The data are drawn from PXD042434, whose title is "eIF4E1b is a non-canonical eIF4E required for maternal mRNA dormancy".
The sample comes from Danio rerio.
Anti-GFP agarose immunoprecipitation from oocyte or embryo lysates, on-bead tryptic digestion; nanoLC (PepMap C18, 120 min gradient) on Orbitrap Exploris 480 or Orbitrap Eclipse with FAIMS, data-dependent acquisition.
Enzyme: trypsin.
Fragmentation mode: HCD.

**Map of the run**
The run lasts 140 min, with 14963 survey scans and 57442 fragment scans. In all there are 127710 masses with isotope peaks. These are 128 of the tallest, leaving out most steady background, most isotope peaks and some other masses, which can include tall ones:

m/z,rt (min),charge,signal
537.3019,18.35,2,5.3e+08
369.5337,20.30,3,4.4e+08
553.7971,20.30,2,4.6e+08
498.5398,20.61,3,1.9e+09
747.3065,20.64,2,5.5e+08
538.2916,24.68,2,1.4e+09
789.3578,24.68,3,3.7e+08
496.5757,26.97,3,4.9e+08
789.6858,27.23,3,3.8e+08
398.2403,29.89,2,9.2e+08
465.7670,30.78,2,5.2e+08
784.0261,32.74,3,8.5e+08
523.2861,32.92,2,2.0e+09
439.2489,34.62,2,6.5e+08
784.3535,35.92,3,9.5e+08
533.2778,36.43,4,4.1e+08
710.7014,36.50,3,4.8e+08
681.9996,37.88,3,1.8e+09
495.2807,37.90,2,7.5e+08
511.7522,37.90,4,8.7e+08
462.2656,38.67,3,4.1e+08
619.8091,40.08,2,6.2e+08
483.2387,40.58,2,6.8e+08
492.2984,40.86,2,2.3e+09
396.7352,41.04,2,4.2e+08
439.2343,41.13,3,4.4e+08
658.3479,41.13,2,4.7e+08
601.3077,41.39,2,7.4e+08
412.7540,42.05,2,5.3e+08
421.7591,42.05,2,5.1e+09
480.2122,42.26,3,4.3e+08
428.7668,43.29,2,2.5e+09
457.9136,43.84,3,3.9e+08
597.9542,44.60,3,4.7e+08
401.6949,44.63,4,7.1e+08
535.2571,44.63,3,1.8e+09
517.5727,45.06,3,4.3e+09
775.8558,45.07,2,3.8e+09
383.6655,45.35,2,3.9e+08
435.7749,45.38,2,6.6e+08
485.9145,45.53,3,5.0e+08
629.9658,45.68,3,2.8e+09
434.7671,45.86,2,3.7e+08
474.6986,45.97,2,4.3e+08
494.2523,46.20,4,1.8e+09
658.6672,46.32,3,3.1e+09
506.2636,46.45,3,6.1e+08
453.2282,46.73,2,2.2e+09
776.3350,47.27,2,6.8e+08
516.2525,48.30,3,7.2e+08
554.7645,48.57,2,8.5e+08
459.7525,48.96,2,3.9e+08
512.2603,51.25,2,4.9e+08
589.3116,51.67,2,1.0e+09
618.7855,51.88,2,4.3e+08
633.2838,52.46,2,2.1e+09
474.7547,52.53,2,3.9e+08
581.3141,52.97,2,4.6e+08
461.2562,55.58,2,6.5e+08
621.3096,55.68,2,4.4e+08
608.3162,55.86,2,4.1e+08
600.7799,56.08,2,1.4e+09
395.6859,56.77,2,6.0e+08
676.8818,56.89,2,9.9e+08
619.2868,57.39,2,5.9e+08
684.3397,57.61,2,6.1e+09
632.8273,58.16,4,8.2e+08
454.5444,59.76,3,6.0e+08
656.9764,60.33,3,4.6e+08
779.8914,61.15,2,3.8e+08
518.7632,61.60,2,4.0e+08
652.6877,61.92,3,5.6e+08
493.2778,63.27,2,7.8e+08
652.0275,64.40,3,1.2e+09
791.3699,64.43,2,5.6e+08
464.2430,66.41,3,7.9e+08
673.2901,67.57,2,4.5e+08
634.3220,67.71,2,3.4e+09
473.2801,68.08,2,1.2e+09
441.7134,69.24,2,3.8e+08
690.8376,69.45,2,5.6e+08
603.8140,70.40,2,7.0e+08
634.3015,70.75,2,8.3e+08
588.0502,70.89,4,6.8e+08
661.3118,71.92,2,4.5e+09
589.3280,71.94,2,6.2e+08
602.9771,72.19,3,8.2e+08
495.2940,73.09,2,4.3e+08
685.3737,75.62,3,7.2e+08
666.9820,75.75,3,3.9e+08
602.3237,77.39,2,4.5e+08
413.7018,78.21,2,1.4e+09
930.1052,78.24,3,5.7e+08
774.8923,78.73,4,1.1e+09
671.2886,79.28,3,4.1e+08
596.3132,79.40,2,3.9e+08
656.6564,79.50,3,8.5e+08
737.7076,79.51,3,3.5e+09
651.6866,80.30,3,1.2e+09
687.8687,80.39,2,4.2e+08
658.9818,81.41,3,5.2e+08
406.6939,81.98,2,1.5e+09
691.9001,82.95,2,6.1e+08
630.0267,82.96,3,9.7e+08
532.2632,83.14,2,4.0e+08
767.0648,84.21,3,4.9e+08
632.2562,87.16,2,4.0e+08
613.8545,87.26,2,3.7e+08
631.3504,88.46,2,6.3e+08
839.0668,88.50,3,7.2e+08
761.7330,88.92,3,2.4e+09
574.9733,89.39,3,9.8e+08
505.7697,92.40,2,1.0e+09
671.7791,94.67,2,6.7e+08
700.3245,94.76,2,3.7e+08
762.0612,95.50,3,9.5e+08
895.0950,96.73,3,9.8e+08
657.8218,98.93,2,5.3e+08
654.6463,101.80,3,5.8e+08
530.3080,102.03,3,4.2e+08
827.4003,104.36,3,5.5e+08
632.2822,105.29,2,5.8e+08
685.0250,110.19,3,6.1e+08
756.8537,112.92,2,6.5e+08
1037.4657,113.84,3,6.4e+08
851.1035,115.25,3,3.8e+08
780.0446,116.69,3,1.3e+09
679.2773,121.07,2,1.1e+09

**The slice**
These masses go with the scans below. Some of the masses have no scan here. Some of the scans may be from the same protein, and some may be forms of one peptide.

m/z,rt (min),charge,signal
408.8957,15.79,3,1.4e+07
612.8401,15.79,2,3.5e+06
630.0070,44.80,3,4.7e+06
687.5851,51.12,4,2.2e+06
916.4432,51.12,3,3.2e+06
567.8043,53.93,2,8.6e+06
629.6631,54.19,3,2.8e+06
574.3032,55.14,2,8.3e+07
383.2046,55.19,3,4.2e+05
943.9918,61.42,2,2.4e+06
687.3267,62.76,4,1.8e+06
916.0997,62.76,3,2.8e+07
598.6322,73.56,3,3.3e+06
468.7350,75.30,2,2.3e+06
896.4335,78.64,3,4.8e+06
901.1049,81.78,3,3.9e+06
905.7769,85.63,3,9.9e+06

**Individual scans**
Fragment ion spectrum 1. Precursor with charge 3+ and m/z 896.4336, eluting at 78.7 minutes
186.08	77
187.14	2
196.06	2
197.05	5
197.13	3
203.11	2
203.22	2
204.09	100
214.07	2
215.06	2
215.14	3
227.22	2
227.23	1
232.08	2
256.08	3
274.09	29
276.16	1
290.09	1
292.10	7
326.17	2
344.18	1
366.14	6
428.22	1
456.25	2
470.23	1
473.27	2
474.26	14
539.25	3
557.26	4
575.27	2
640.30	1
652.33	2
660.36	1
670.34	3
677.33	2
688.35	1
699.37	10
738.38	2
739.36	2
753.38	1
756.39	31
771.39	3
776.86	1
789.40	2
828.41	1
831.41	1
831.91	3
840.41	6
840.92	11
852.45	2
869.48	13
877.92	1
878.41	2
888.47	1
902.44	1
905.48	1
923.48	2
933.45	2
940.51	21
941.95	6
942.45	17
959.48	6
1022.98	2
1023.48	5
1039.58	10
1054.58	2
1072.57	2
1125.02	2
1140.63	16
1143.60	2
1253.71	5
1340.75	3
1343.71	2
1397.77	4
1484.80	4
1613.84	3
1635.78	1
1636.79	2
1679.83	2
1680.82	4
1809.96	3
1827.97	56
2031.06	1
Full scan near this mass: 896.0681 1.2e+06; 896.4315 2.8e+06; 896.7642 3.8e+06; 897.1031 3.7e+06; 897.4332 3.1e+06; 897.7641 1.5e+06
Fragment ions:
- ox HexNAc-H2O, 186.08
- a2, 187.14
- b2-H2O, 197.13
- ox HexNAc, 204.09
- b2, 215.14
- ox NeuAc-H2O, 274.09
- y2, 276.16
- ox NeuAc, 292.10
- b3-H2O, 326.17
- b3, 344.18
- ox HexHexNAc, 366.14
- y4-H2O, 456.25
- b5-H2O, 470.23
- y4, 474.26
- b6-H2O, 557.26
- b6, 575.27
- a7, 660.36
- b7-H2O, 670.34
- b7, 688.35
- y6, 699.37
- y7-H2O, 738.38
- y7-NH3, 739.36
- y7, 756.39
- b8-H2O, 771.39
- b8, 789.40
- y8-NH3, 852.45
- y8, 869.48
- b9, 888.47
- y9-NH3, 923.48
- y9, 940.51
- y10, 1039.58
- b11-H2O, 1054.58
- y11, 1140.63
- y12, 1253.71
- y13, 1340.75
- y14, 1397.77
- y15, 1484.80
- y16, 1613.84
- Y0, 1827.97
- Y1, 2031.06
Top hit: LTESGSLTVALGPQPTEK + O-linked sugar of composition HexNAc2Hex1NeuAc1 (+859.307 Da) (site open)
Confidence: probable

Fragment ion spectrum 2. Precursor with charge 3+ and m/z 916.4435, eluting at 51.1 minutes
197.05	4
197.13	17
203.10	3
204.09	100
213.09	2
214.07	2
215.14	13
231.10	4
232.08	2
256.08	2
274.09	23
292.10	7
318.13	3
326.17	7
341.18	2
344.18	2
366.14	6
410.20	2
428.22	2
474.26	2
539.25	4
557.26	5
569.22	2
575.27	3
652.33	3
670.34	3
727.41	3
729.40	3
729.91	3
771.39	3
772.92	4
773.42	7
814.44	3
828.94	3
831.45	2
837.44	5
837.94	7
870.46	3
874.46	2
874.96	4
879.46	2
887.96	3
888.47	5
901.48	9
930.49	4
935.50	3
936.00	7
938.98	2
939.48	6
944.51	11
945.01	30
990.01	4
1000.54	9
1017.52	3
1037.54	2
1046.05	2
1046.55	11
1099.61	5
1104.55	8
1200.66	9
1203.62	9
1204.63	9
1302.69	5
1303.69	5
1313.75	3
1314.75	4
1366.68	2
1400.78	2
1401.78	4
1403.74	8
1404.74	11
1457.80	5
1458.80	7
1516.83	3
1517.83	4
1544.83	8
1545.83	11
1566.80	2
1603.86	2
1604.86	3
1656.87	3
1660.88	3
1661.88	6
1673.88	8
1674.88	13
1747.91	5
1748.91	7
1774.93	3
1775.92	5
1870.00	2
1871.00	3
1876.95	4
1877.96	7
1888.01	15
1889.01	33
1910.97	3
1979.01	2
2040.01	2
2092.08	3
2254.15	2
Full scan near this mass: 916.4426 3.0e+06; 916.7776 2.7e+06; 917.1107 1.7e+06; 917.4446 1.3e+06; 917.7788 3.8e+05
Fragment ions:
- b2-H2O, 197.13
- internal TE-CO, 203.10
- ox HexNAc, 204.09
- internal TE-H2O, 213.09
- b2, 215.14
- internal TE, 231.10
- ox NeuAc-H2O, 274.09
- ox NeuAc, 292.10
- internal TES, 318.13
- b3-H2O, 326.17
- b3, 344.18
- ox HexHexNAc, 366.14
- y4, 474.26
- b6-H2O, 557.26
- b6, 575.27
- b7-H2O, 670.34
- y6, 727.41
- y14++, 729.40
- y14++ 13C, 729.91
- b8-H2O, 771.39
- y15++, 772.92
- y15++ 13C, 773.42
- y7, 814.44
- y16++, 837.44
- y16++ 13C, 837.94
- b9-H2O, 870.46
- y17-NH3++, 879.46
- y17++, 887.96
- b9, 888.47
- y8, 901.48
- Y0++, 944.51
- y9, 1000.54
- Y1++, 1046.05
- y10, 1099.61
- y11, 1200.66
- y12, 1313.75
- y12 13C, 1314.75
- y13, 1400.78
- y14, 1457.80
- y14 13C, 1458.80
- y15, 1544.83
- y15 13C, 1545.83
- y16, 1673.88
- y16 13C, 1674.88
- y17, 1774.93
- y17 13C, 1775.92
- Y0, 1888.01
- Y0 13C, 1889.01
Top hit: LTESGSLTVVSSPRPTEK with O-linked sugar of composition HexNAc2Hex1NeuAc1 (+859.307 Da) (unlocalised)
Confidence: probable

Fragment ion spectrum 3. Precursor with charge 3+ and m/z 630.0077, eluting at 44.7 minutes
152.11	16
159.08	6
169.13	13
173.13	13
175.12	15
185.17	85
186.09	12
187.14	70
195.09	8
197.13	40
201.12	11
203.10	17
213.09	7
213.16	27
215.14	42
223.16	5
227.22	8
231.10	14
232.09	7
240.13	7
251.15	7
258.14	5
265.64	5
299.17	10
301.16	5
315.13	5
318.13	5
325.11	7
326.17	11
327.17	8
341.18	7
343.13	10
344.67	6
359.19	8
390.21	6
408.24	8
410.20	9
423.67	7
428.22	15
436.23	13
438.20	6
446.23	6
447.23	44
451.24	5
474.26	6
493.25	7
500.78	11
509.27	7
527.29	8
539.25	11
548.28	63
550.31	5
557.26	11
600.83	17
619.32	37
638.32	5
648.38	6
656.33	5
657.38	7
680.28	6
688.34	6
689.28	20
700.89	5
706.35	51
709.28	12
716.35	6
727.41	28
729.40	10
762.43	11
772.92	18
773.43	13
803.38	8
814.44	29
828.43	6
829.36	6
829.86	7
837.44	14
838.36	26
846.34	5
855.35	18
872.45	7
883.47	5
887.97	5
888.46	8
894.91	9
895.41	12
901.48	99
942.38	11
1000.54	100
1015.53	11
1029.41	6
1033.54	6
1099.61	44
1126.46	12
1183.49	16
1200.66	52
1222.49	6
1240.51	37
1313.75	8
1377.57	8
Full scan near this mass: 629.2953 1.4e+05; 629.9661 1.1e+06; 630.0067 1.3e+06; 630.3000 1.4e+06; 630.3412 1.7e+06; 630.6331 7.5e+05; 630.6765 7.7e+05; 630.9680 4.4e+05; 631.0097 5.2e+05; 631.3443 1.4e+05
Fragment ions:
- internal SL-CO, 173.13
- a2, 187.14
- b2-H2O, 197.13
- internal SL, 201.12
- internal TE-CO, 203.10
- internal TE-H2O, 213.09
- b2, 215.14
- internal TE, 231.10
- internal SGS, 232.09
- y2-H2O, 258.14
- internal TES, 318.13
- b3-H2O, 326.17
- y3-H2O, 359.19
- y8++, 451.24
- y4, 474.26
- y9++, 500.78
- y10++, 550.31
- b6-H2O, 557.26
- y11++, 600.83
- y12++, 657.38
- y13++, 700.89
- y6, 727.41
- y14++, 729.40
- y15++, 772.92
- y7, 814.44
- y16-H2O++, 828.43
- y16++, 837.44
- y8-H2O, 883.47
- y17++, 887.97
- b9, 888.46
- y8, 901.48
- y9, 1000.54
- y10, 1099.61
- y11, 1200.66
- y12, 1313.75
Top hit: LTESGSLTVVSSPRPTEK
Confidence: confident

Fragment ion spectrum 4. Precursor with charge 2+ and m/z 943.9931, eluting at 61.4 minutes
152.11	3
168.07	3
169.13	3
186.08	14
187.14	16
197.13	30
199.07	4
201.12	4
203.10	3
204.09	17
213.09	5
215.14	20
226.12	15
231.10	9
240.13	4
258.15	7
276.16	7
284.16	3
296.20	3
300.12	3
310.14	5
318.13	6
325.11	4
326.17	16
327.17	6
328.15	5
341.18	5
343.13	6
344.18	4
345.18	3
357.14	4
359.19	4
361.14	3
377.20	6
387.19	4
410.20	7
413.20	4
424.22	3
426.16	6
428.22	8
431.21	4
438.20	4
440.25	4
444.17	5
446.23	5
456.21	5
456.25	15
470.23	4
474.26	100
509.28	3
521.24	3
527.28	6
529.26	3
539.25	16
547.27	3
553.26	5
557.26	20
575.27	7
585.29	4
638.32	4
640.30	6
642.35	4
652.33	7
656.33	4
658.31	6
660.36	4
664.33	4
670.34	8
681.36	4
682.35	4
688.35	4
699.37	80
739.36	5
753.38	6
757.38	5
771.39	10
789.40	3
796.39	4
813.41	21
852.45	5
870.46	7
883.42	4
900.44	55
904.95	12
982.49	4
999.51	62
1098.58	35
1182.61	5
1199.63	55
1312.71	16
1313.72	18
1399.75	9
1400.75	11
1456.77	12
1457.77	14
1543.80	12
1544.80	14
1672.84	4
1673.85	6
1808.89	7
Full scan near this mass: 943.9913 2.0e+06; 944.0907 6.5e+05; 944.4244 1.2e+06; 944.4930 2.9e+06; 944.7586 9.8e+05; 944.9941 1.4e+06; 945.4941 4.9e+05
Fragment ions:
- a2, 187.14
- b2-H2O, 197.13
- internal SL, 201.12
- internal TE-CO, 203.10
- internal TE-H2O, 213.09
- b2, 215.14
- internal PQ, 226.12
- internal TE, 231.10
- y2-H2O, 258.15
- y2, 276.16
- internal TES-H2O, 300.12
- internal PTE-H2O, 310.14
- internal TES, 318.13
- b3-H2O, 326.17
- internal QPT, 327.17
- internal PTE, 328.15
- b3, 344.18
- internal SGSL, 345.18
- y3-H2O, 359.19
- internal ESGS, 361.14
- y3, 377.20
- b4-H2O, 413.20
- internal PQPT, 424.22
- b4, 431.21
- internal QPTE, 456.21
- y4-H2O, 456.25
- b5-H2O, 470.23
- y4, 474.26
- a6, 547.27
- internal PQPTE, 553.26
- b6-H2O, 557.26
- b6, 575.27
- y5-NH3, 585.29
- a7, 660.36
- b7-H2O, 670.34
- y6-H2O, 681.36
- b7, 688.35
- y6, 699.37
- b8-H2O, 771.39
- b8, 789.40
- y7-NH3, 796.39
- y7, 813.41
- b9-H2O, 870.46
- y8-NH3, 883.42
- y8, 900.44
- y9-NH3, 982.49
- y9, 999.51
- y10, 1098.58
- y11-NH3, 1182.61
- y11, 1199.63
- y12, 1312.71
- y12 13C, 1313.72
- y13, 1399.75
- y13 13C, 1400.75
- y14, 1456.77
- y14 13C, 1457.77
- y15, 1543.80
- y15 13C, 1544.80
- y16, 1672.84
- y16 13C, 1673.85
Top hit: LTESGSLTVVSNPQPTEK
Confidence: confident

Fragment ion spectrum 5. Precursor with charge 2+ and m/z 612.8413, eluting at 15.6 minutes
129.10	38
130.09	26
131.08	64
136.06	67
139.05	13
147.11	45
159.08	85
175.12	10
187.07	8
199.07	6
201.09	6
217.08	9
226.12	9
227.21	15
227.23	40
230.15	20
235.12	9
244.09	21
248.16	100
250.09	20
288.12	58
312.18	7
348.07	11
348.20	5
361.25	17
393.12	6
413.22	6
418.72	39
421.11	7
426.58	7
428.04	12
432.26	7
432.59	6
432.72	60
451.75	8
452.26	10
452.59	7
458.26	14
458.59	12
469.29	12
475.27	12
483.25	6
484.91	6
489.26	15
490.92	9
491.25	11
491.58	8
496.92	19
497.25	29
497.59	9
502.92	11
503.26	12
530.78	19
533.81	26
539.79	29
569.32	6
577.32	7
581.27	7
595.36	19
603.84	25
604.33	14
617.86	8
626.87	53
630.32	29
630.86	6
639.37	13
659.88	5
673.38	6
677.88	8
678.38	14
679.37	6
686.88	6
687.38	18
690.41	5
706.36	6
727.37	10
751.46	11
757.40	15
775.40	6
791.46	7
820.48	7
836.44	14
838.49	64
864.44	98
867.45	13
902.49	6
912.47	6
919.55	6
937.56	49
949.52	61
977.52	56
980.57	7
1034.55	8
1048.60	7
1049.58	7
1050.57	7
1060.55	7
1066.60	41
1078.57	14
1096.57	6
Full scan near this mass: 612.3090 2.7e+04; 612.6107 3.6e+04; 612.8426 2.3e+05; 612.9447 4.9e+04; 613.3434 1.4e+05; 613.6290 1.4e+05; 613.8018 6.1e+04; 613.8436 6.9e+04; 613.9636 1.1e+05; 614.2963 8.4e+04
Fragment ions:
- y1-H2O, 129.10
- y1-NH3, 130.09
- a2, 131.08
- y1, 147.11
- b2, 159.08
- internal AE, 201.09
- y2-H2O, 230.15
- internal PH, 235.12
- y2, 248.16
- b3, 288.12
- internal PHI, 348.20
- y3, 361.25
- b8++, 432.72
- y8++, 469.29
- b9++, 489.26
- b10-H2O++, 530.78
- y9++, 533.81
- b10++, 539.79
- y10++, 569.32
- y5, 595.36
- precursor-H2O++, 603.84
- precursor-NH3++, 604.33
- b6, 630.32
- b7, 727.37
- y6, 751.46
- y7-H2O, 820.48
- a8, 836.44
- y7, 838.49
- b8, 864.44
- y8-H2O, 919.55
- y8, 937.56
- a9, 949.52
- b9, 977.52
- y9-H2O, 1048.60
- y9-NH3, 1049.58
- a10, 1050.57
- b10-H2O, 1060.55
- y9, 1066.60
- b10, 1078.57
Top hit: SAEVSRPHITK
Confidence: confident

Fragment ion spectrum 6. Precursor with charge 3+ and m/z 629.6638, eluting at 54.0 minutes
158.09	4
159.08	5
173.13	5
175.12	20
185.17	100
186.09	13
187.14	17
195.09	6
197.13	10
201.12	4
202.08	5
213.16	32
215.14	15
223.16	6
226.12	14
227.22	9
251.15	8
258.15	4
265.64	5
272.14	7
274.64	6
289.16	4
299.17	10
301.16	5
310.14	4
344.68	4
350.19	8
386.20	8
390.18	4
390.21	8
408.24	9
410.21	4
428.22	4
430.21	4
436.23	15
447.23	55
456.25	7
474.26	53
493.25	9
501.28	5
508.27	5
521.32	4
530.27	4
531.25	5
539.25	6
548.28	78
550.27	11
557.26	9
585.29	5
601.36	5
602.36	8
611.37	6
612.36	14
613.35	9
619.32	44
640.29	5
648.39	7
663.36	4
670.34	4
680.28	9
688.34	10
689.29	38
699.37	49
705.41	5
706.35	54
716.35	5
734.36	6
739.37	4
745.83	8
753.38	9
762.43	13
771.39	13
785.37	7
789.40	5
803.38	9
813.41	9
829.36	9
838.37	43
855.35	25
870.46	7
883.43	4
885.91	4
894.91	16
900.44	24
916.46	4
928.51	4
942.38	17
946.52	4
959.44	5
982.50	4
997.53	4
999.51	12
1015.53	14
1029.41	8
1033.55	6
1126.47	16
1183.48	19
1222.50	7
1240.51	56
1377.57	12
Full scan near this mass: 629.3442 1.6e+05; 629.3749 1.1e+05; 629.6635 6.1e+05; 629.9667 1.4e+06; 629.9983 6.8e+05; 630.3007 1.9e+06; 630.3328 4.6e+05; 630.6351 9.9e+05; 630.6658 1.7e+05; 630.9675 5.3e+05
Same neutral mass as scan 4, at another charge, but 7 min earlier. The peaks in common include scan 4's b2, b8, y4, y6, y7, y8 and y9.
Fragment ions:
- a2, 187.14
- b2-H2O, 197.13
- b2, 215.14
- y2-H2O, 258.15
- y6++, 350.19
- y4-H2O, 456.25
- y4, 474.26
- b6-H2O, 557.26
- y5-NH3, 585.29
- b7-H2O, 670.34
- y6, 699.37
- b8-H2O, 771.39
- b8, 789.40
- y7, 813.41
- b9-H2O, 870.46
- y8, 900.44
- y9, 999.51
Top hit: LTESGSLTVVSNPQPTEK
Confidence: probable

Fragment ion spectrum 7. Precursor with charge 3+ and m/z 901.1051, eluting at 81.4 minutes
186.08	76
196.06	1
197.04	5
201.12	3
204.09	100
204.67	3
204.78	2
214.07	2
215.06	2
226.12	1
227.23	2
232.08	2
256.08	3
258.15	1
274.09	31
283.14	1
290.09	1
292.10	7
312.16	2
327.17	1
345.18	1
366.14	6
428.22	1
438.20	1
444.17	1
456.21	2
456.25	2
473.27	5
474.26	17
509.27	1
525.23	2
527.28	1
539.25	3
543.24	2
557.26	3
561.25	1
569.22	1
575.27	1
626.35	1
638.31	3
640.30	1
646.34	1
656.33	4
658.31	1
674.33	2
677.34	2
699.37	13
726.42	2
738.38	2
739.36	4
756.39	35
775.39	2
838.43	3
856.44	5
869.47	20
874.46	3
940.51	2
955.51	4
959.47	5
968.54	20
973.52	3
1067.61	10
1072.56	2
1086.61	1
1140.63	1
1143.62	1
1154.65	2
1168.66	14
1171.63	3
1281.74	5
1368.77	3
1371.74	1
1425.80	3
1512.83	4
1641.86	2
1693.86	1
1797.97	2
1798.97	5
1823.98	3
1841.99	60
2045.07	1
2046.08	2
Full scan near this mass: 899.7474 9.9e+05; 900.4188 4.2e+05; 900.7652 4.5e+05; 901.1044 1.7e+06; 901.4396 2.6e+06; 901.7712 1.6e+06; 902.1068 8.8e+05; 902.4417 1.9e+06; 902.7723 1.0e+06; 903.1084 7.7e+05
Fragment ions:
- ox HexNAc-H2O, 186.08
- b2, 201.12
- ox HexNAc, 204.09
- internal PQ, 226.12
- y2-H2O, 258.15
- ox NeuAc-H2O, 274.09
- internal GPQ, 283.14
- ox NeuAc, 292.10
- b3-H2O, 312.16
- internal QPT, 327.17
- internal SGSL, 345.18
- ox HexHexNAc, 366.14
- b5-H2O, 456.21
- y4-H2O, 456.25
- y4, 474.26
- b6-H2O, 543.24
- b6, 561.25
- a7, 646.34
- b7-H2O, 656.33
- b7, 674.33
- y6, 699.37
- y7-H2O, 738.38
- y7-NH3, 739.36
- y7, 756.39
- b8, 775.39
- b9-H2O, 856.44
- y8, 869.47
- b9, 874.46
- b10-H2O, 955.51
- y9, 968.54
- b10, 973.52
- y10, 1067.61
- b11, 1086.61
- b12, 1143.62
- y11, 1168.66
- y12, 1281.74
- y13, 1368.77
- y14, 1425.80
- y15, 1512.83
- y16, 1641.86
- Y0, 1841.99
- Y1, 2045.07
- Y1 13C, 2046.08
Top hit: VTESGSLTVVLGPQPTEK with O-linked sugar of composition HexNAc2Hex1NeuAc1 (+859.307 Da); the site is not settled
Confidence: probable

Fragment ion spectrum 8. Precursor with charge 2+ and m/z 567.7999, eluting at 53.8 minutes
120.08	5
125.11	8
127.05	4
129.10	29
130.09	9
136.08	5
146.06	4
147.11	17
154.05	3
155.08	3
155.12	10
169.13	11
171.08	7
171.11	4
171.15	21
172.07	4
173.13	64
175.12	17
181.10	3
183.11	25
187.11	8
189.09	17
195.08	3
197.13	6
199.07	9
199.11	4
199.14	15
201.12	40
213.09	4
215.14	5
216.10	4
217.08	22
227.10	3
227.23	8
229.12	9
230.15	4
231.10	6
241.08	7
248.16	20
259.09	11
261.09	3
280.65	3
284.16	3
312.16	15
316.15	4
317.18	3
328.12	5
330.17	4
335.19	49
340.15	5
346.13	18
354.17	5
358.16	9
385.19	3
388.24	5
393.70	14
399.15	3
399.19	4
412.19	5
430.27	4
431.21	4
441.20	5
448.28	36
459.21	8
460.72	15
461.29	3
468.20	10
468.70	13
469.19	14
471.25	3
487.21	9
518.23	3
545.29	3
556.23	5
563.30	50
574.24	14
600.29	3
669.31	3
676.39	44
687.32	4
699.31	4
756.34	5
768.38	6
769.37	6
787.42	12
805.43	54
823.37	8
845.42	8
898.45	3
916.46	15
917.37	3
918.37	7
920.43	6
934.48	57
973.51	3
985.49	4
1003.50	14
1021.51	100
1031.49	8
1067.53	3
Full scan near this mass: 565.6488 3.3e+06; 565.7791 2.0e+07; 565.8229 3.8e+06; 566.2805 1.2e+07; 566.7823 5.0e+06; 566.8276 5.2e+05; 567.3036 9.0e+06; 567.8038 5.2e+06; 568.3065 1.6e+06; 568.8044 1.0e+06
Fragment ions:
- y1-H2O, 129.10
- y1-NH3, 130.09
- y1, 147.11
- internal ST-H2O, 171.08
- a2, 173.13
- b2-H2O, 183.11
- internal ST, 189.09
- internal SE-H2O, 199.07
- b2, 201.12
- internal SE, 217.08
- internal ID, 229.12
- y2-H2O, 230.15
- internal EE-CO, 231.10
- internal EE-H2O, 241.08
- y2, 248.16
- internal EE, 259.09
- b3-H2O, 312.16
- internal DLS, 316.15
- y3-H2O, 317.18
- internal SEE-H2O, 328.12
- b3, 330.17
- y3, 335.19
- internal EID-H2O, 340.15
- internal SEE, 346.13
- internal EID, 358.16
- y4-H2O, 430.27
- a4, 431.21
- b4-H2O, 441.20
- y4, 448.28
- b4, 459.21
- internal EIDL, 471.25
- internal EEID, 487.21
- y5-H2O, 545.29
- y5, 563.30
- b6-H2O, 669.31
- y6, 676.39
- b6, 687.32
- y7-H2O, 787.42
- y7, 805.43
- y8-H2O, 916.46
- y8, 934.48
- y9-H2O, 1003.50
- y9, 1021.51
Top hit: LSEEIDLSTK
Confidence: confident

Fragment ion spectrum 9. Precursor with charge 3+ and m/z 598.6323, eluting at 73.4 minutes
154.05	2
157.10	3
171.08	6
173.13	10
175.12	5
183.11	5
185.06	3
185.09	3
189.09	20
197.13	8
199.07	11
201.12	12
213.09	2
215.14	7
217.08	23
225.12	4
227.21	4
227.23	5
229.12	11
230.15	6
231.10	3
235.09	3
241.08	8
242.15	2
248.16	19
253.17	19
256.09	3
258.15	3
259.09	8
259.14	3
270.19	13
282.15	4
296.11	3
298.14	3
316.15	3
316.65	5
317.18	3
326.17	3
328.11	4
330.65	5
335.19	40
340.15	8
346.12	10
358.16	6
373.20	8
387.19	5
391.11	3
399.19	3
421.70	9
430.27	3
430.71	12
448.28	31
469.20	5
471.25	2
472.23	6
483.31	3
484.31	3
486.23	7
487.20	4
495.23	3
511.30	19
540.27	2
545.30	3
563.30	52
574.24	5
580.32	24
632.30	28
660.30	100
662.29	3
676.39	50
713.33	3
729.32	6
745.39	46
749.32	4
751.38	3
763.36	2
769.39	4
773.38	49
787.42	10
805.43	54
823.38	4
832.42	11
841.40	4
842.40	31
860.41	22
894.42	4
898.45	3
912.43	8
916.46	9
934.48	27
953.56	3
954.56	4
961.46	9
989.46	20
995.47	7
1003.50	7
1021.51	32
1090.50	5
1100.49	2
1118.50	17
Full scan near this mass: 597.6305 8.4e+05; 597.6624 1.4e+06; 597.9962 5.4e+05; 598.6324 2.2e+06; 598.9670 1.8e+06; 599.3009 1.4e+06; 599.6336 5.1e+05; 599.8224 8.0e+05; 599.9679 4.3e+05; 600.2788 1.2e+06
Relative to scan 8, this peptide measures about 659.29 Da heavier. The peaks in common include scan 8's y2, y3, y4, y5, y6, y7, y8 and y9. Shifted by that mass: that scan's b2 to 860.41 (b8 here), b3 to 989.46 (b9 here), b4 to 1118.50 (b10 here).
Fragment ions:
- internal PS-CO, 157.10
- internal ST-H2O, 171.08
- internal LS-CO, 173.13
- b3-H2O++, 175.12
- internal LS-H2O, 183.11
- internal PS, 185.09
- internal ST, 189.09
- internal SE-H2O, 199.07
- internal LS, 201.12
- internal SE, 217.08
- internal ID, 229.12
- y2-H2O, 230.15
- internal EE-CO, 231.10
- internal EE-H2O, 241.08
- y2, 248.16
- b2-NH3, 253.17
- internal EE, 259.09
- b2, 270.19
- internal DLS-H2O, 298.14
- internal DLS, 316.15
- y3-H2O, 317.18
- internal SEE-H2O, 328.11
- b6++, 330.65
- y3, 335.19
- internal EID-H2O, 340.15
- internal SEE, 346.12
- internal EID, 358.16
- b7++, 387.19
- internal PSGC[+45.9877], 391.11
- b8-H2O++, 421.70
- y4-H2O, 430.27
- b8++, 430.71
- y4, 448.28
- internal EIDL, 471.25
- a5, 483.31
- b9-H2O++, 486.23
- internal EEID, 487.20
- b9++, 495.23
- b5, 511.30
- y5-H2O, 545.30
- y5, 563.30
- a6, 632.30
- b6, 660.30
- y12-NH3++, 662.29
- y6, 676.39
- a7, 745.39
- b7, 773.38
- y7-H2O, 787.42
- y7, 805.43
- a8, 832.42
- b8-H2O, 842.40
- b8, 860.41
- y8-H2O, 916.46
- y8, 934.48
- a9, 961.46
- b9, 989.46
- y9-H2O, 1003.50
- y9, 1021.51
- a10, 1090.50
- b10-H2O, 1100.49
- b10, 1118.50
Top hit: LRPSGC[+45.9877]LSEEIDLSTK
Confidence: probable

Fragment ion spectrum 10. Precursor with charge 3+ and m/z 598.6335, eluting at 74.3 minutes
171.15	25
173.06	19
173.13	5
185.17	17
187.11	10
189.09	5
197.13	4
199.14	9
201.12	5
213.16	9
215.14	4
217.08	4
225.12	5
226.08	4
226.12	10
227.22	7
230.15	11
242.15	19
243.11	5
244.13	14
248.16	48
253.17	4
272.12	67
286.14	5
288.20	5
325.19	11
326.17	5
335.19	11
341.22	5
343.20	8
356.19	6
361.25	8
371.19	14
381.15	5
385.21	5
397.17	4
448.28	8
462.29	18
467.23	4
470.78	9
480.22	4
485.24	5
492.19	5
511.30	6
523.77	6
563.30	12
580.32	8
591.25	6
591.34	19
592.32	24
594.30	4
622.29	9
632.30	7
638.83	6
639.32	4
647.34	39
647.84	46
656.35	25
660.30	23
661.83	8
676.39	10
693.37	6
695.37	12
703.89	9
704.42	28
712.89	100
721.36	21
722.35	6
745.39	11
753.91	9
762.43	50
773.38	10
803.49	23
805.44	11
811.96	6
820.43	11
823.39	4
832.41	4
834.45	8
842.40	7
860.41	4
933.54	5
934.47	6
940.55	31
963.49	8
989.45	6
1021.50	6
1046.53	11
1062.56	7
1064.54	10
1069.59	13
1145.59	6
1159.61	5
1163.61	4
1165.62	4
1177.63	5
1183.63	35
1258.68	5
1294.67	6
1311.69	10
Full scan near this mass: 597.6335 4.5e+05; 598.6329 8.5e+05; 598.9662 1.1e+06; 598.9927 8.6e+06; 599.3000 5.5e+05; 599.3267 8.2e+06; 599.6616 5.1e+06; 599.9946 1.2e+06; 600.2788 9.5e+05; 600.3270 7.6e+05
Same precursor as scan 9. Shared peaks include that scan's b9, y2, y3, y4, y5, y6, y8 and y9.
Fragment ions:
- y2-H2O, 230.15
- y2, 248.16
- b2-NH3, 253.17
- y3, 335.19
- y4, 448.28
- b5, 511.30
- y5, 563.30
- a6, 632.30
- b6, 660.30
- y6, 676.39
- a7, 745.39
- b7, 773.38
- b8-H2O, 842.40
- b8, 860.41
- y8, 934.47
- b9, 989.45
- y9, 1021.50
Top hit: LRPSGC[+45.9877]LSEEIDLSTK
Confidence: probable
Probably co-isolated: GDVVLQNEHVIETLTK/3 at m/z 598.99, with b2 173.06, b3 272.12, y3 361.25, b4 371.19, y4 462.29, y5 591.34, y6 704.42, y7 803.49, y8 940.55, y9 1069.59, y10 1183.63, y11 1311.69

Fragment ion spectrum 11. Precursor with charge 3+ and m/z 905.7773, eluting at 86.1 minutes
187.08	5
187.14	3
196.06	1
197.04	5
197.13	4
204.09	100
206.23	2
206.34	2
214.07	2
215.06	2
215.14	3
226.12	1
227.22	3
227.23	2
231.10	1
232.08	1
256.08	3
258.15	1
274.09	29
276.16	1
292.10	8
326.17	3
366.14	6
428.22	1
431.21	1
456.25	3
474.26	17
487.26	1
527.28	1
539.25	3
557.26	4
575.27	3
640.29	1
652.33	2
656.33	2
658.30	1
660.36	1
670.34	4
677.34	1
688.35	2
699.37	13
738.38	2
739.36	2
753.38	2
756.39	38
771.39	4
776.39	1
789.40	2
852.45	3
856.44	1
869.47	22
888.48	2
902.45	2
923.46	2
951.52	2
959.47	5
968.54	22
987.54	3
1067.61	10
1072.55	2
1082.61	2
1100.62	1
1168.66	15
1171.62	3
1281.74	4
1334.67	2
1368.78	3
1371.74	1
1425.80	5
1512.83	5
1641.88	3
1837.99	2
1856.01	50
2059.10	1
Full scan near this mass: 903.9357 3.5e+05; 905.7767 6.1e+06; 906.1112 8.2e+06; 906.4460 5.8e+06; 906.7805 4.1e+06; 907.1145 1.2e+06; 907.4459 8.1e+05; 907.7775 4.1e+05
Fragment ions:
- a2, 187.14
- b2-H2O, 197.13
- ox HexNAc, 204.09
- b2, 215.14
- internal PQ, 226.12
- internal TE, 231.10
- y2-H2O, 258.15
- ox NeuAc-H2O, 274.09
- y2, 276.16
- ox NeuAc, 292.10
- b3-H2O, 326.17
- ox HexHexNAc, 366.14
- b4, 431.21
- y4-H2O, 456.25
- y4, 474.26
- b6-H2O, 557.26
- b6, 575.27
- a7, 660.36
- b7-H2O, 670.34
- b7, 688.35
- y6, 699.37
- y7-H2O, 738.38
- y7-NH3, 739.36
- y7, 756.39
- b8-H2O, 771.39
- b8, 789.40
- y8-NH3, 852.45
- y8, 869.47
- b9, 888.48
- y9-NH3, 951.52
- y9, 968.54
- b10, 987.54
- y10, 1067.61
- b11-H2O, 1082.61
- b11, 1100.62
- y11, 1168.66
- y12, 1281.74
- y13, 1368.78
- y14, 1425.80
- y15, 1512.83
- y16, 1641.88
- Y0, 1856.01
- Y1, 2059.10
Top hit: LTESGSLTVVLGPQPTEK with O-linked sugar of composition HexNAc2Hex1NeuAc1 (+859.307 Da); the site is not settled
Confidence: probable

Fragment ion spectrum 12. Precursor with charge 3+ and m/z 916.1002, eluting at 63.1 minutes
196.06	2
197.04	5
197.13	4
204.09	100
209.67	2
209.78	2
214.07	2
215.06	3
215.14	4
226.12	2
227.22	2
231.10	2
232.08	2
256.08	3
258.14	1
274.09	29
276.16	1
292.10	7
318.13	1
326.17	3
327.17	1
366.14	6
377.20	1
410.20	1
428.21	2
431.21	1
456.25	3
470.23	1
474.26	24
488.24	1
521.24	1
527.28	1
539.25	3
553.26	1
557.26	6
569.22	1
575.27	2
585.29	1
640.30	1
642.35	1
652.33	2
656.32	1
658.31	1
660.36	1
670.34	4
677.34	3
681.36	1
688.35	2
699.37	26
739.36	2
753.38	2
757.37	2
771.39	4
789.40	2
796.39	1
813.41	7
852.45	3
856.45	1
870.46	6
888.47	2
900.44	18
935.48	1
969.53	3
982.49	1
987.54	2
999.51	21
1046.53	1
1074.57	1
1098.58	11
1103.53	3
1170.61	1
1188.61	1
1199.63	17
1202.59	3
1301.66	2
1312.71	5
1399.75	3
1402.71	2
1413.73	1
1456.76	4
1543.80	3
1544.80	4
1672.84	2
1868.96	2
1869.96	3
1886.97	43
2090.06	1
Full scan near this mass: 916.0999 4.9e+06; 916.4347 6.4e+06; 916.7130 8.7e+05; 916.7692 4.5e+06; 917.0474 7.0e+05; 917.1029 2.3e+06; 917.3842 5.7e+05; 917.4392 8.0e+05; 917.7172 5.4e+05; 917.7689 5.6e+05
Fragment ions:
- b2-H2O, 197.13
- ox HexNAc, 204.09
- b2, 215.14
- internal PQ, 226.12
- internal TE, 231.10
- y2-H2O, 258.14
- ox NeuAc-H2O, 274.09
- y2, 276.16
- ox NeuAc, 292.10
- internal TES, 318.13
- b3-H2O, 326.17
- internal QPT, 327.17
- ox HexHexNAc, 366.14
- y3, 377.20
- b4, 431.21
- y4-H2O, 456.25
- b5-H2O, 470.23
- y4, 474.26
- b5, 488.24
- internal PQPTE, 553.26
- b6-H2O, 557.26
- b6, 575.27
- y5-NH3, 585.29
- a7, 660.36
- b7-H2O, 670.34
- y6-H2O, 681.36
- b7, 688.35
- y6, 699.37
- b8-H2O, 771.39
- b8, 789.40
- y7-NH3, 796.39
- y7, 813.41
- b9-H2O, 870.46
- b9, 888.47
- y8, 900.44
- b10-H2O, 969.53
- y9-NH3, 982.49
- b10, 987.54
- y9, 999.51
- b11, 1074.57
- y10, 1098.58
- b12-H2O, 1170.61
- b12, 1188.61
- y11, 1199.63
- y12, 1312.71
- y13, 1399.75
- b14, 1413.73
- y14, 1456.76
- y15, 1543.80
- y15 13C, 1544.80
- y16, 1672.84
- Y0, 1886.97
- Y1, 2090.06
Top hit: LTESGSLTVVSNPQPTEK plus O-linked sugar of composition HexNAc2Hex1NeuAc1 (+859.307 Da), site not determined
Confidence: probable

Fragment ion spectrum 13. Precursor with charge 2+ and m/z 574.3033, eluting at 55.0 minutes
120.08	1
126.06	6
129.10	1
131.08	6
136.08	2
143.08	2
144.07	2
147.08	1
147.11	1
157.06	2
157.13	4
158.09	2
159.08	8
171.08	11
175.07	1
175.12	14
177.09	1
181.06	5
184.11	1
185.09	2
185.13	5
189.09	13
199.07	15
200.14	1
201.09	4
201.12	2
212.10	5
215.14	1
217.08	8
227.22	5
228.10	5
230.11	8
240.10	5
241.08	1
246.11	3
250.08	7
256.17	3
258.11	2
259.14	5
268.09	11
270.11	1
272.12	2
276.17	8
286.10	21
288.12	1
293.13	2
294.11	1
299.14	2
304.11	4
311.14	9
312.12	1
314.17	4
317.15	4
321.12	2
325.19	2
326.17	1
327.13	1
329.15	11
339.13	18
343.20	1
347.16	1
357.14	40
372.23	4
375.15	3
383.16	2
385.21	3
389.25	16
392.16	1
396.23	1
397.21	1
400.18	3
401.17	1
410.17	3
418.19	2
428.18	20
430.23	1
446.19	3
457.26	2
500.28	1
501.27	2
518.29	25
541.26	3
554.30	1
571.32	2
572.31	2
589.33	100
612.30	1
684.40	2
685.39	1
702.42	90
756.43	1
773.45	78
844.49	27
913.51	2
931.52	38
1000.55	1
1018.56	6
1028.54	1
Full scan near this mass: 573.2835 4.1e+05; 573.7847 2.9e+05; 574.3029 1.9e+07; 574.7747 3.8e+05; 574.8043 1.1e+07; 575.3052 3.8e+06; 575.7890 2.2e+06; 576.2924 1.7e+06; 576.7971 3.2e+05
Fragment ions:
- internal SA-CO, 131.08
- internal AA, 143.08
- internal SS-CO, 147.08
- internal SS-H2O, 157.06
- internal AL-CO, 157.13
- y1-NH3, 158.09
- internal SA, 159.08
- internal SS, 175.07
- y1, 175.12
- internal AL, 185.13
- a2, 189.09
- b2-H2O, 199.07
- internal AE, 201.09
- internal SAA-H2O, 212.10
- internal LT, 215.14
- b2, 217.08
- internal SSA-H2O, 228.10
- internal SAA, 230.11
- internal SSA, 246.11
- internal AAL, 256.17
- y2-NH3, 259.14
- y2, 276.17
- b3-H2O, 286.10
- b3, 304.11
- internal LAE, 314.17
- internal SSAA, 317.15
- y6-NH3++, 343.20
- a4, 347.16
- b4-H2O, 357.14
- y3-NH3, 372.23
- b4, 375.15
- internal ALAE, 385.21
- y3, 389.25
- a5, 418.19
- b5-H2O, 428.18
- b5, 446.19
- y9-H2O++, 457.26
- y4-H2O, 500.28
- y4-NH3, 501.27
- y4, 518.29
- b6-H2O, 541.26
- y5-H2O, 571.32
- y5-NH3, 572.31
- y5, 589.33
- b7-H2O, 612.30
- y6-H2O, 684.40
- y6-NH3, 685.39
- y6, 702.42
- y7-NH3, 756.43
- y7, 773.45
- y8, 844.49
- y9-H2O, 913.51
- y9, 931.52
- y10-H2O, 1000.55
- y10, 1018.56
Top hit: ESSAALAELTR
Confidence: confident

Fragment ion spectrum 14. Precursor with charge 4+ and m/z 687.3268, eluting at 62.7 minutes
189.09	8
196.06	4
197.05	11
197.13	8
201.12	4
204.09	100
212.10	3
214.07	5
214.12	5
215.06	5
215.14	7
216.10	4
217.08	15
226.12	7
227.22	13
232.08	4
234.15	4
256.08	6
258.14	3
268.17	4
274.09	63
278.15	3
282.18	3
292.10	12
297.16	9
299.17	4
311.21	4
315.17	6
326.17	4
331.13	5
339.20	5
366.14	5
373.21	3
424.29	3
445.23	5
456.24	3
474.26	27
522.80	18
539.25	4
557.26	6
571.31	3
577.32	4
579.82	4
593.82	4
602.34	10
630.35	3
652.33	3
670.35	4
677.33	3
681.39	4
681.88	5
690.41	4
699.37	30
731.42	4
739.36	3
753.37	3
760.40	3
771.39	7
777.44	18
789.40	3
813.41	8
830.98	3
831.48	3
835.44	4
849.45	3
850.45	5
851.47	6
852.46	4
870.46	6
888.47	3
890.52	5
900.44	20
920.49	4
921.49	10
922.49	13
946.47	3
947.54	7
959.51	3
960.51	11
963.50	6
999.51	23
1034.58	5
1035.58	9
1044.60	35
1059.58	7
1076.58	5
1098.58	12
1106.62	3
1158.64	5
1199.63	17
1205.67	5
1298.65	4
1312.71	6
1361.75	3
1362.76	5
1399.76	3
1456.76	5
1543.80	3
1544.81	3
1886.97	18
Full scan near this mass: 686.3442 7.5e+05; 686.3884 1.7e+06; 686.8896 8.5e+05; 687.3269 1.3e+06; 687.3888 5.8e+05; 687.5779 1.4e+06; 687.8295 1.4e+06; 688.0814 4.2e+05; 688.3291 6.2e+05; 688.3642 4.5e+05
Fragment ions:
- internal ES-CO, 189.09
- b2-H2O, 197.13
- internal SL, 201.12
- ox HexNAc, 204.09
- internal NP, 212.10
- b2, 215.14
- internal ES, 217.08
- internal PQ, 226.12
- y2-H2O, 258.14
- ox NeuAc-H2O, 274.09
- ox NeuAc, 292.10
- b3-H2O, 326.17
- ox HexHexNAc, 366.14
- y4-H2O, 456.24
- y4, 474.26
- b6-H2O, 557.26
- b7-H2O, 670.35
- y6, 699.37
- b8-H2O, 771.39
- b8, 789.40
- y7, 813.41
- b9-H2O, 870.46
- b9, 888.47
- y8, 900.44
- y9, 999.51
- y10, 1098.58
- y11, 1199.63
- y12, 1312.71
- y14, 1456.76
- y15, 1543.80
- y15 13C, 1544.81
- Y0, 1886.97
Top hit: LTESGSLTVVSNPQPTEK, carrying O-linked sugar of composition HexNAc2Hex1NeuAc1 (+859.307 Da) at an undetermined site
Confidence: probable

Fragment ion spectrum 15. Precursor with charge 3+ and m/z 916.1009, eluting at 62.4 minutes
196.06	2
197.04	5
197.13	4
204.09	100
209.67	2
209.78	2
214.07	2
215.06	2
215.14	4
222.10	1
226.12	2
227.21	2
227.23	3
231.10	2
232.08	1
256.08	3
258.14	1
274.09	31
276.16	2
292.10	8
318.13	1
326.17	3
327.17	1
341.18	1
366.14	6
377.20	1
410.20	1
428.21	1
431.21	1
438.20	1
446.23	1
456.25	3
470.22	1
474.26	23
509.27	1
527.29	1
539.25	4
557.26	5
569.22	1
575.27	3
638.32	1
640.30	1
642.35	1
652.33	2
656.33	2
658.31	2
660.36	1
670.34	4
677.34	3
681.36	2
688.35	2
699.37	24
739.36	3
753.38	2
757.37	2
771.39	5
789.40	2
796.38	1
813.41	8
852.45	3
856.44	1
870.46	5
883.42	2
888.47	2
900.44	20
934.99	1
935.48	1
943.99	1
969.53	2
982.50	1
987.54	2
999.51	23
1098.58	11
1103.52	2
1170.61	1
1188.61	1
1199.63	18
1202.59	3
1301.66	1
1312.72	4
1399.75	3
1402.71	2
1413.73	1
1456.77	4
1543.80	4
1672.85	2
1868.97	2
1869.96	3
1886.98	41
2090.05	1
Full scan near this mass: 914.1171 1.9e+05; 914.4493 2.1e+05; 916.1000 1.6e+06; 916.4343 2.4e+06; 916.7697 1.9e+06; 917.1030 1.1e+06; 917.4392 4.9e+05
Fragment ions:
- b2-H2O, 197.13
- ox HexNAc, 204.09
- b2, 215.14
- internal PQ, 226.12
- internal TE, 231.10
- y2-H2O, 258.14
- ox NeuAc-H2O, 274.09
- y2, 276.16
- ox NeuAc, 292.10
- internal TES, 318.13
- b3-H2O, 326.17
- internal QPT, 327.17
- y6-H2O++, 341.18
- ox HexHexNAc, 366.14
- y3, 377.20
- b4, 431.21
- y4-H2O, 456.25
- b5-H2O, 470.22
- y4, 474.26
- b6-H2O, 557.26
- b6, 575.27
- a7, 660.36
- b7-H2O, 670.34
- y6-H2O, 681.36
- b7, 688.35
- y6, 699.37
- b8-H2O, 771.39
- b8, 789.40
- y7-NH3, 796.38
- y7, 813.41
- b9-H2O, 870.46
- y8-NH3, 883.42
- b9, 888.47
- y8, 900.44
- Y0++, 943.99
- b10-H2O, 969.53
- b10, 987.54
- y9, 999.51
- y10, 1098.58
- b12-H2O, 1170.61
- b12, 1188.61
- y11, 1199.63
- y12, 1312.72
- y13, 1399.75
- b14, 1413.73
- y14, 1456.77
- y15, 1543.80
- y16, 1672.85
- Y0, 1886.98
- Y1, 2090.05
Top hit: LTESGSLTVVSNPQPTEK + O-linked sugar of composition HexNAc2Hex1NeuAc1 (+859.307 Da) (site open)
Confidence: probable

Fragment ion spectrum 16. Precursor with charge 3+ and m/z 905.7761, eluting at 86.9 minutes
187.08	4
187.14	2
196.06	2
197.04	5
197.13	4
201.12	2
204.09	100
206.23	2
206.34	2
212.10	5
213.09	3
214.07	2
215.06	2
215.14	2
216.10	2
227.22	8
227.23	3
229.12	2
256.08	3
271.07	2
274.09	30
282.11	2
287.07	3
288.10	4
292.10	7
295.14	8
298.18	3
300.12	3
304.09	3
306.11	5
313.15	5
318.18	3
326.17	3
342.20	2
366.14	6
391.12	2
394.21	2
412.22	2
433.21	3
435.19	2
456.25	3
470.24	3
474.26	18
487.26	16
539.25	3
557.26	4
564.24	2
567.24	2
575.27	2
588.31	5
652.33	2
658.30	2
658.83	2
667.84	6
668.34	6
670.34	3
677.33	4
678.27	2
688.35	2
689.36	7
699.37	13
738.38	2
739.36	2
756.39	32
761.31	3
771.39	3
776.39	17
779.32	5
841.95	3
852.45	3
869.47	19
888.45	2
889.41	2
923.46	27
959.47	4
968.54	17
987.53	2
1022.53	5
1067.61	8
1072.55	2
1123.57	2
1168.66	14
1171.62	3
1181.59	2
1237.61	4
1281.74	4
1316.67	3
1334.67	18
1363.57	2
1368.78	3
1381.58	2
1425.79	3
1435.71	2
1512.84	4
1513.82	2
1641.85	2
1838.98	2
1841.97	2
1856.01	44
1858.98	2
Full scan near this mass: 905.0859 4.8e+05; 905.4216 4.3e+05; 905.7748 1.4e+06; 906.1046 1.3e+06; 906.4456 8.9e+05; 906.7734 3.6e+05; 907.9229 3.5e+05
Fragment ions:
- a2, 187.14
- b2-H2O, 197.13
- internal SL, 201.12
- ox HexNAc, 204.09
- b2, 215.14
- y4-NH3++, 229.12
- ox NeuAc-H2O, 274.09
- ox NeuAc, 292.10
- b3-H2O, 326.17
- ox HexHexNAc, 366.14
- y4-H2O, 456.25
- y4, 474.26
- b6-H2O, 557.26
- b6, 575.27
- b7-H2O, 670.34
- b7, 688.35
- y6, 699.37
- y7-H2O, 738.38
- y7-NH3, 739.36
- y7, 756.39
- b8-H2O, 771.39
- y8-NH3, 852.45
- y8, 869.47
- y9, 968.54
- b10, 987.53
- y10, 1067.61
- y11, 1168.66
- y12, 1281.74
- y13, 1368.78
- y14, 1425.79
- y15, 1512.84
- Y0, 1856.01
Top hit: LTESGSLTVVLGPQPTEK + O-linked sugar of composition HexNAc2Hex1NeuAc1 (+859.307 Da) (site open)
Confidence: probable

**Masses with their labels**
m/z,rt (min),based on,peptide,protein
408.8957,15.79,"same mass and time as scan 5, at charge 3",SAEVSRPHITK,Uncharacterized protein (A0AC58IMU3)
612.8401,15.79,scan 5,SAEVSRPHITK,Uncharacterized protein (A0AC58IMU3)
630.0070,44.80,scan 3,LTESGSLTVVSSPRPTEK,Uncharacterized protein (A0AC58IMU3)
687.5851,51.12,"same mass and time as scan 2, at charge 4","LTESGSLTVVSSPRPTEK, carrying O-linked sugar of composition HexNAc2Hex1NeuAc1 (+859.307 Da) at an undetermined site",Uncharacterized protein (A0AC58IMU3)
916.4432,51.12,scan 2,LTESGSLTVVSSPRPTEK + O-linked sugar of composition HexNAc2Hex1NeuAc1 (+859.307 Da) (site open),Uncharacterized protein (A0AC58IMU3)
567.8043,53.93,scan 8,LSEEIDLSTK,Uncharacterized protein (A0AC58IMU3)
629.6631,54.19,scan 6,LTESGSLTVVSNPQPTEK,Uncharacterized protein (A0AC58IMU3)
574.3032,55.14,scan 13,ESSAALAELTR,Uncharacterized protein (A0AC58IMU3)
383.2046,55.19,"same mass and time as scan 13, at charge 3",ESSAALAELTR,Uncharacterized protein (A0AC58IMU3)
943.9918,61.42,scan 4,LTESGSLTVVSNPQPTEK,Uncharacterized protein (A0AC58IMU3)
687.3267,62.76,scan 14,"LTESGSLTVVSNPQPTEK plus O-linked sugar of composition HexNAc2Hex1NeuAc1 (+859.307 Da), site not determined",Uncharacterized protein (A0AC58IMU3)
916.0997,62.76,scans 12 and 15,LTESGSLTVVSNPQPTEK with O-linked sugar of composition HexNAc2Hex1NeuAc1 (+859.307 Da); the site is not settled,Uncharacterized protein (A0AC58IMU3)
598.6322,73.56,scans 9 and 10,LRPSGC[+45.9877]LSEEIDLSTK,Uncharacterized protein (A0AC58IMU3)
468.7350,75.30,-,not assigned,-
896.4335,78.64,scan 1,LTESGSLTVALGPQPTEK + O-linked sugar of composition HexNAc2Hex1NeuAc1 (+859.307 Da) (site open),Uncharacterized protein (A0AC58IMU3)
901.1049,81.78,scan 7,VTESGSLTVVLGPQPTEK + O-linked sugar of composition HexNAc2Hex1NeuAc1 (+859.307 Da) (site open),Uncharacterized protein (A0AC58IMU3)
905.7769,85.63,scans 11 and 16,"LTESGSLTVVLGPQPTEK and O-linked sugar of composition HexNAc2Hex1NeuAc1 (+859.307 Da), position not fixed by the fragments",Uncharacterized protein (A0AC58IMU3)

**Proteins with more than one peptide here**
- Scans 1, 2, 3, 4, 5, 6, 7, 8, 9, 10, 11, 12, 13, 14, 15 and 16: 9 peptides of Uncharacterized protein (LOC108179134, A0AC58IMU3). These scans cover residues 83-104, 106-121, 161-196, 233-250, 593-610 and 953-970 of its 2209 residues.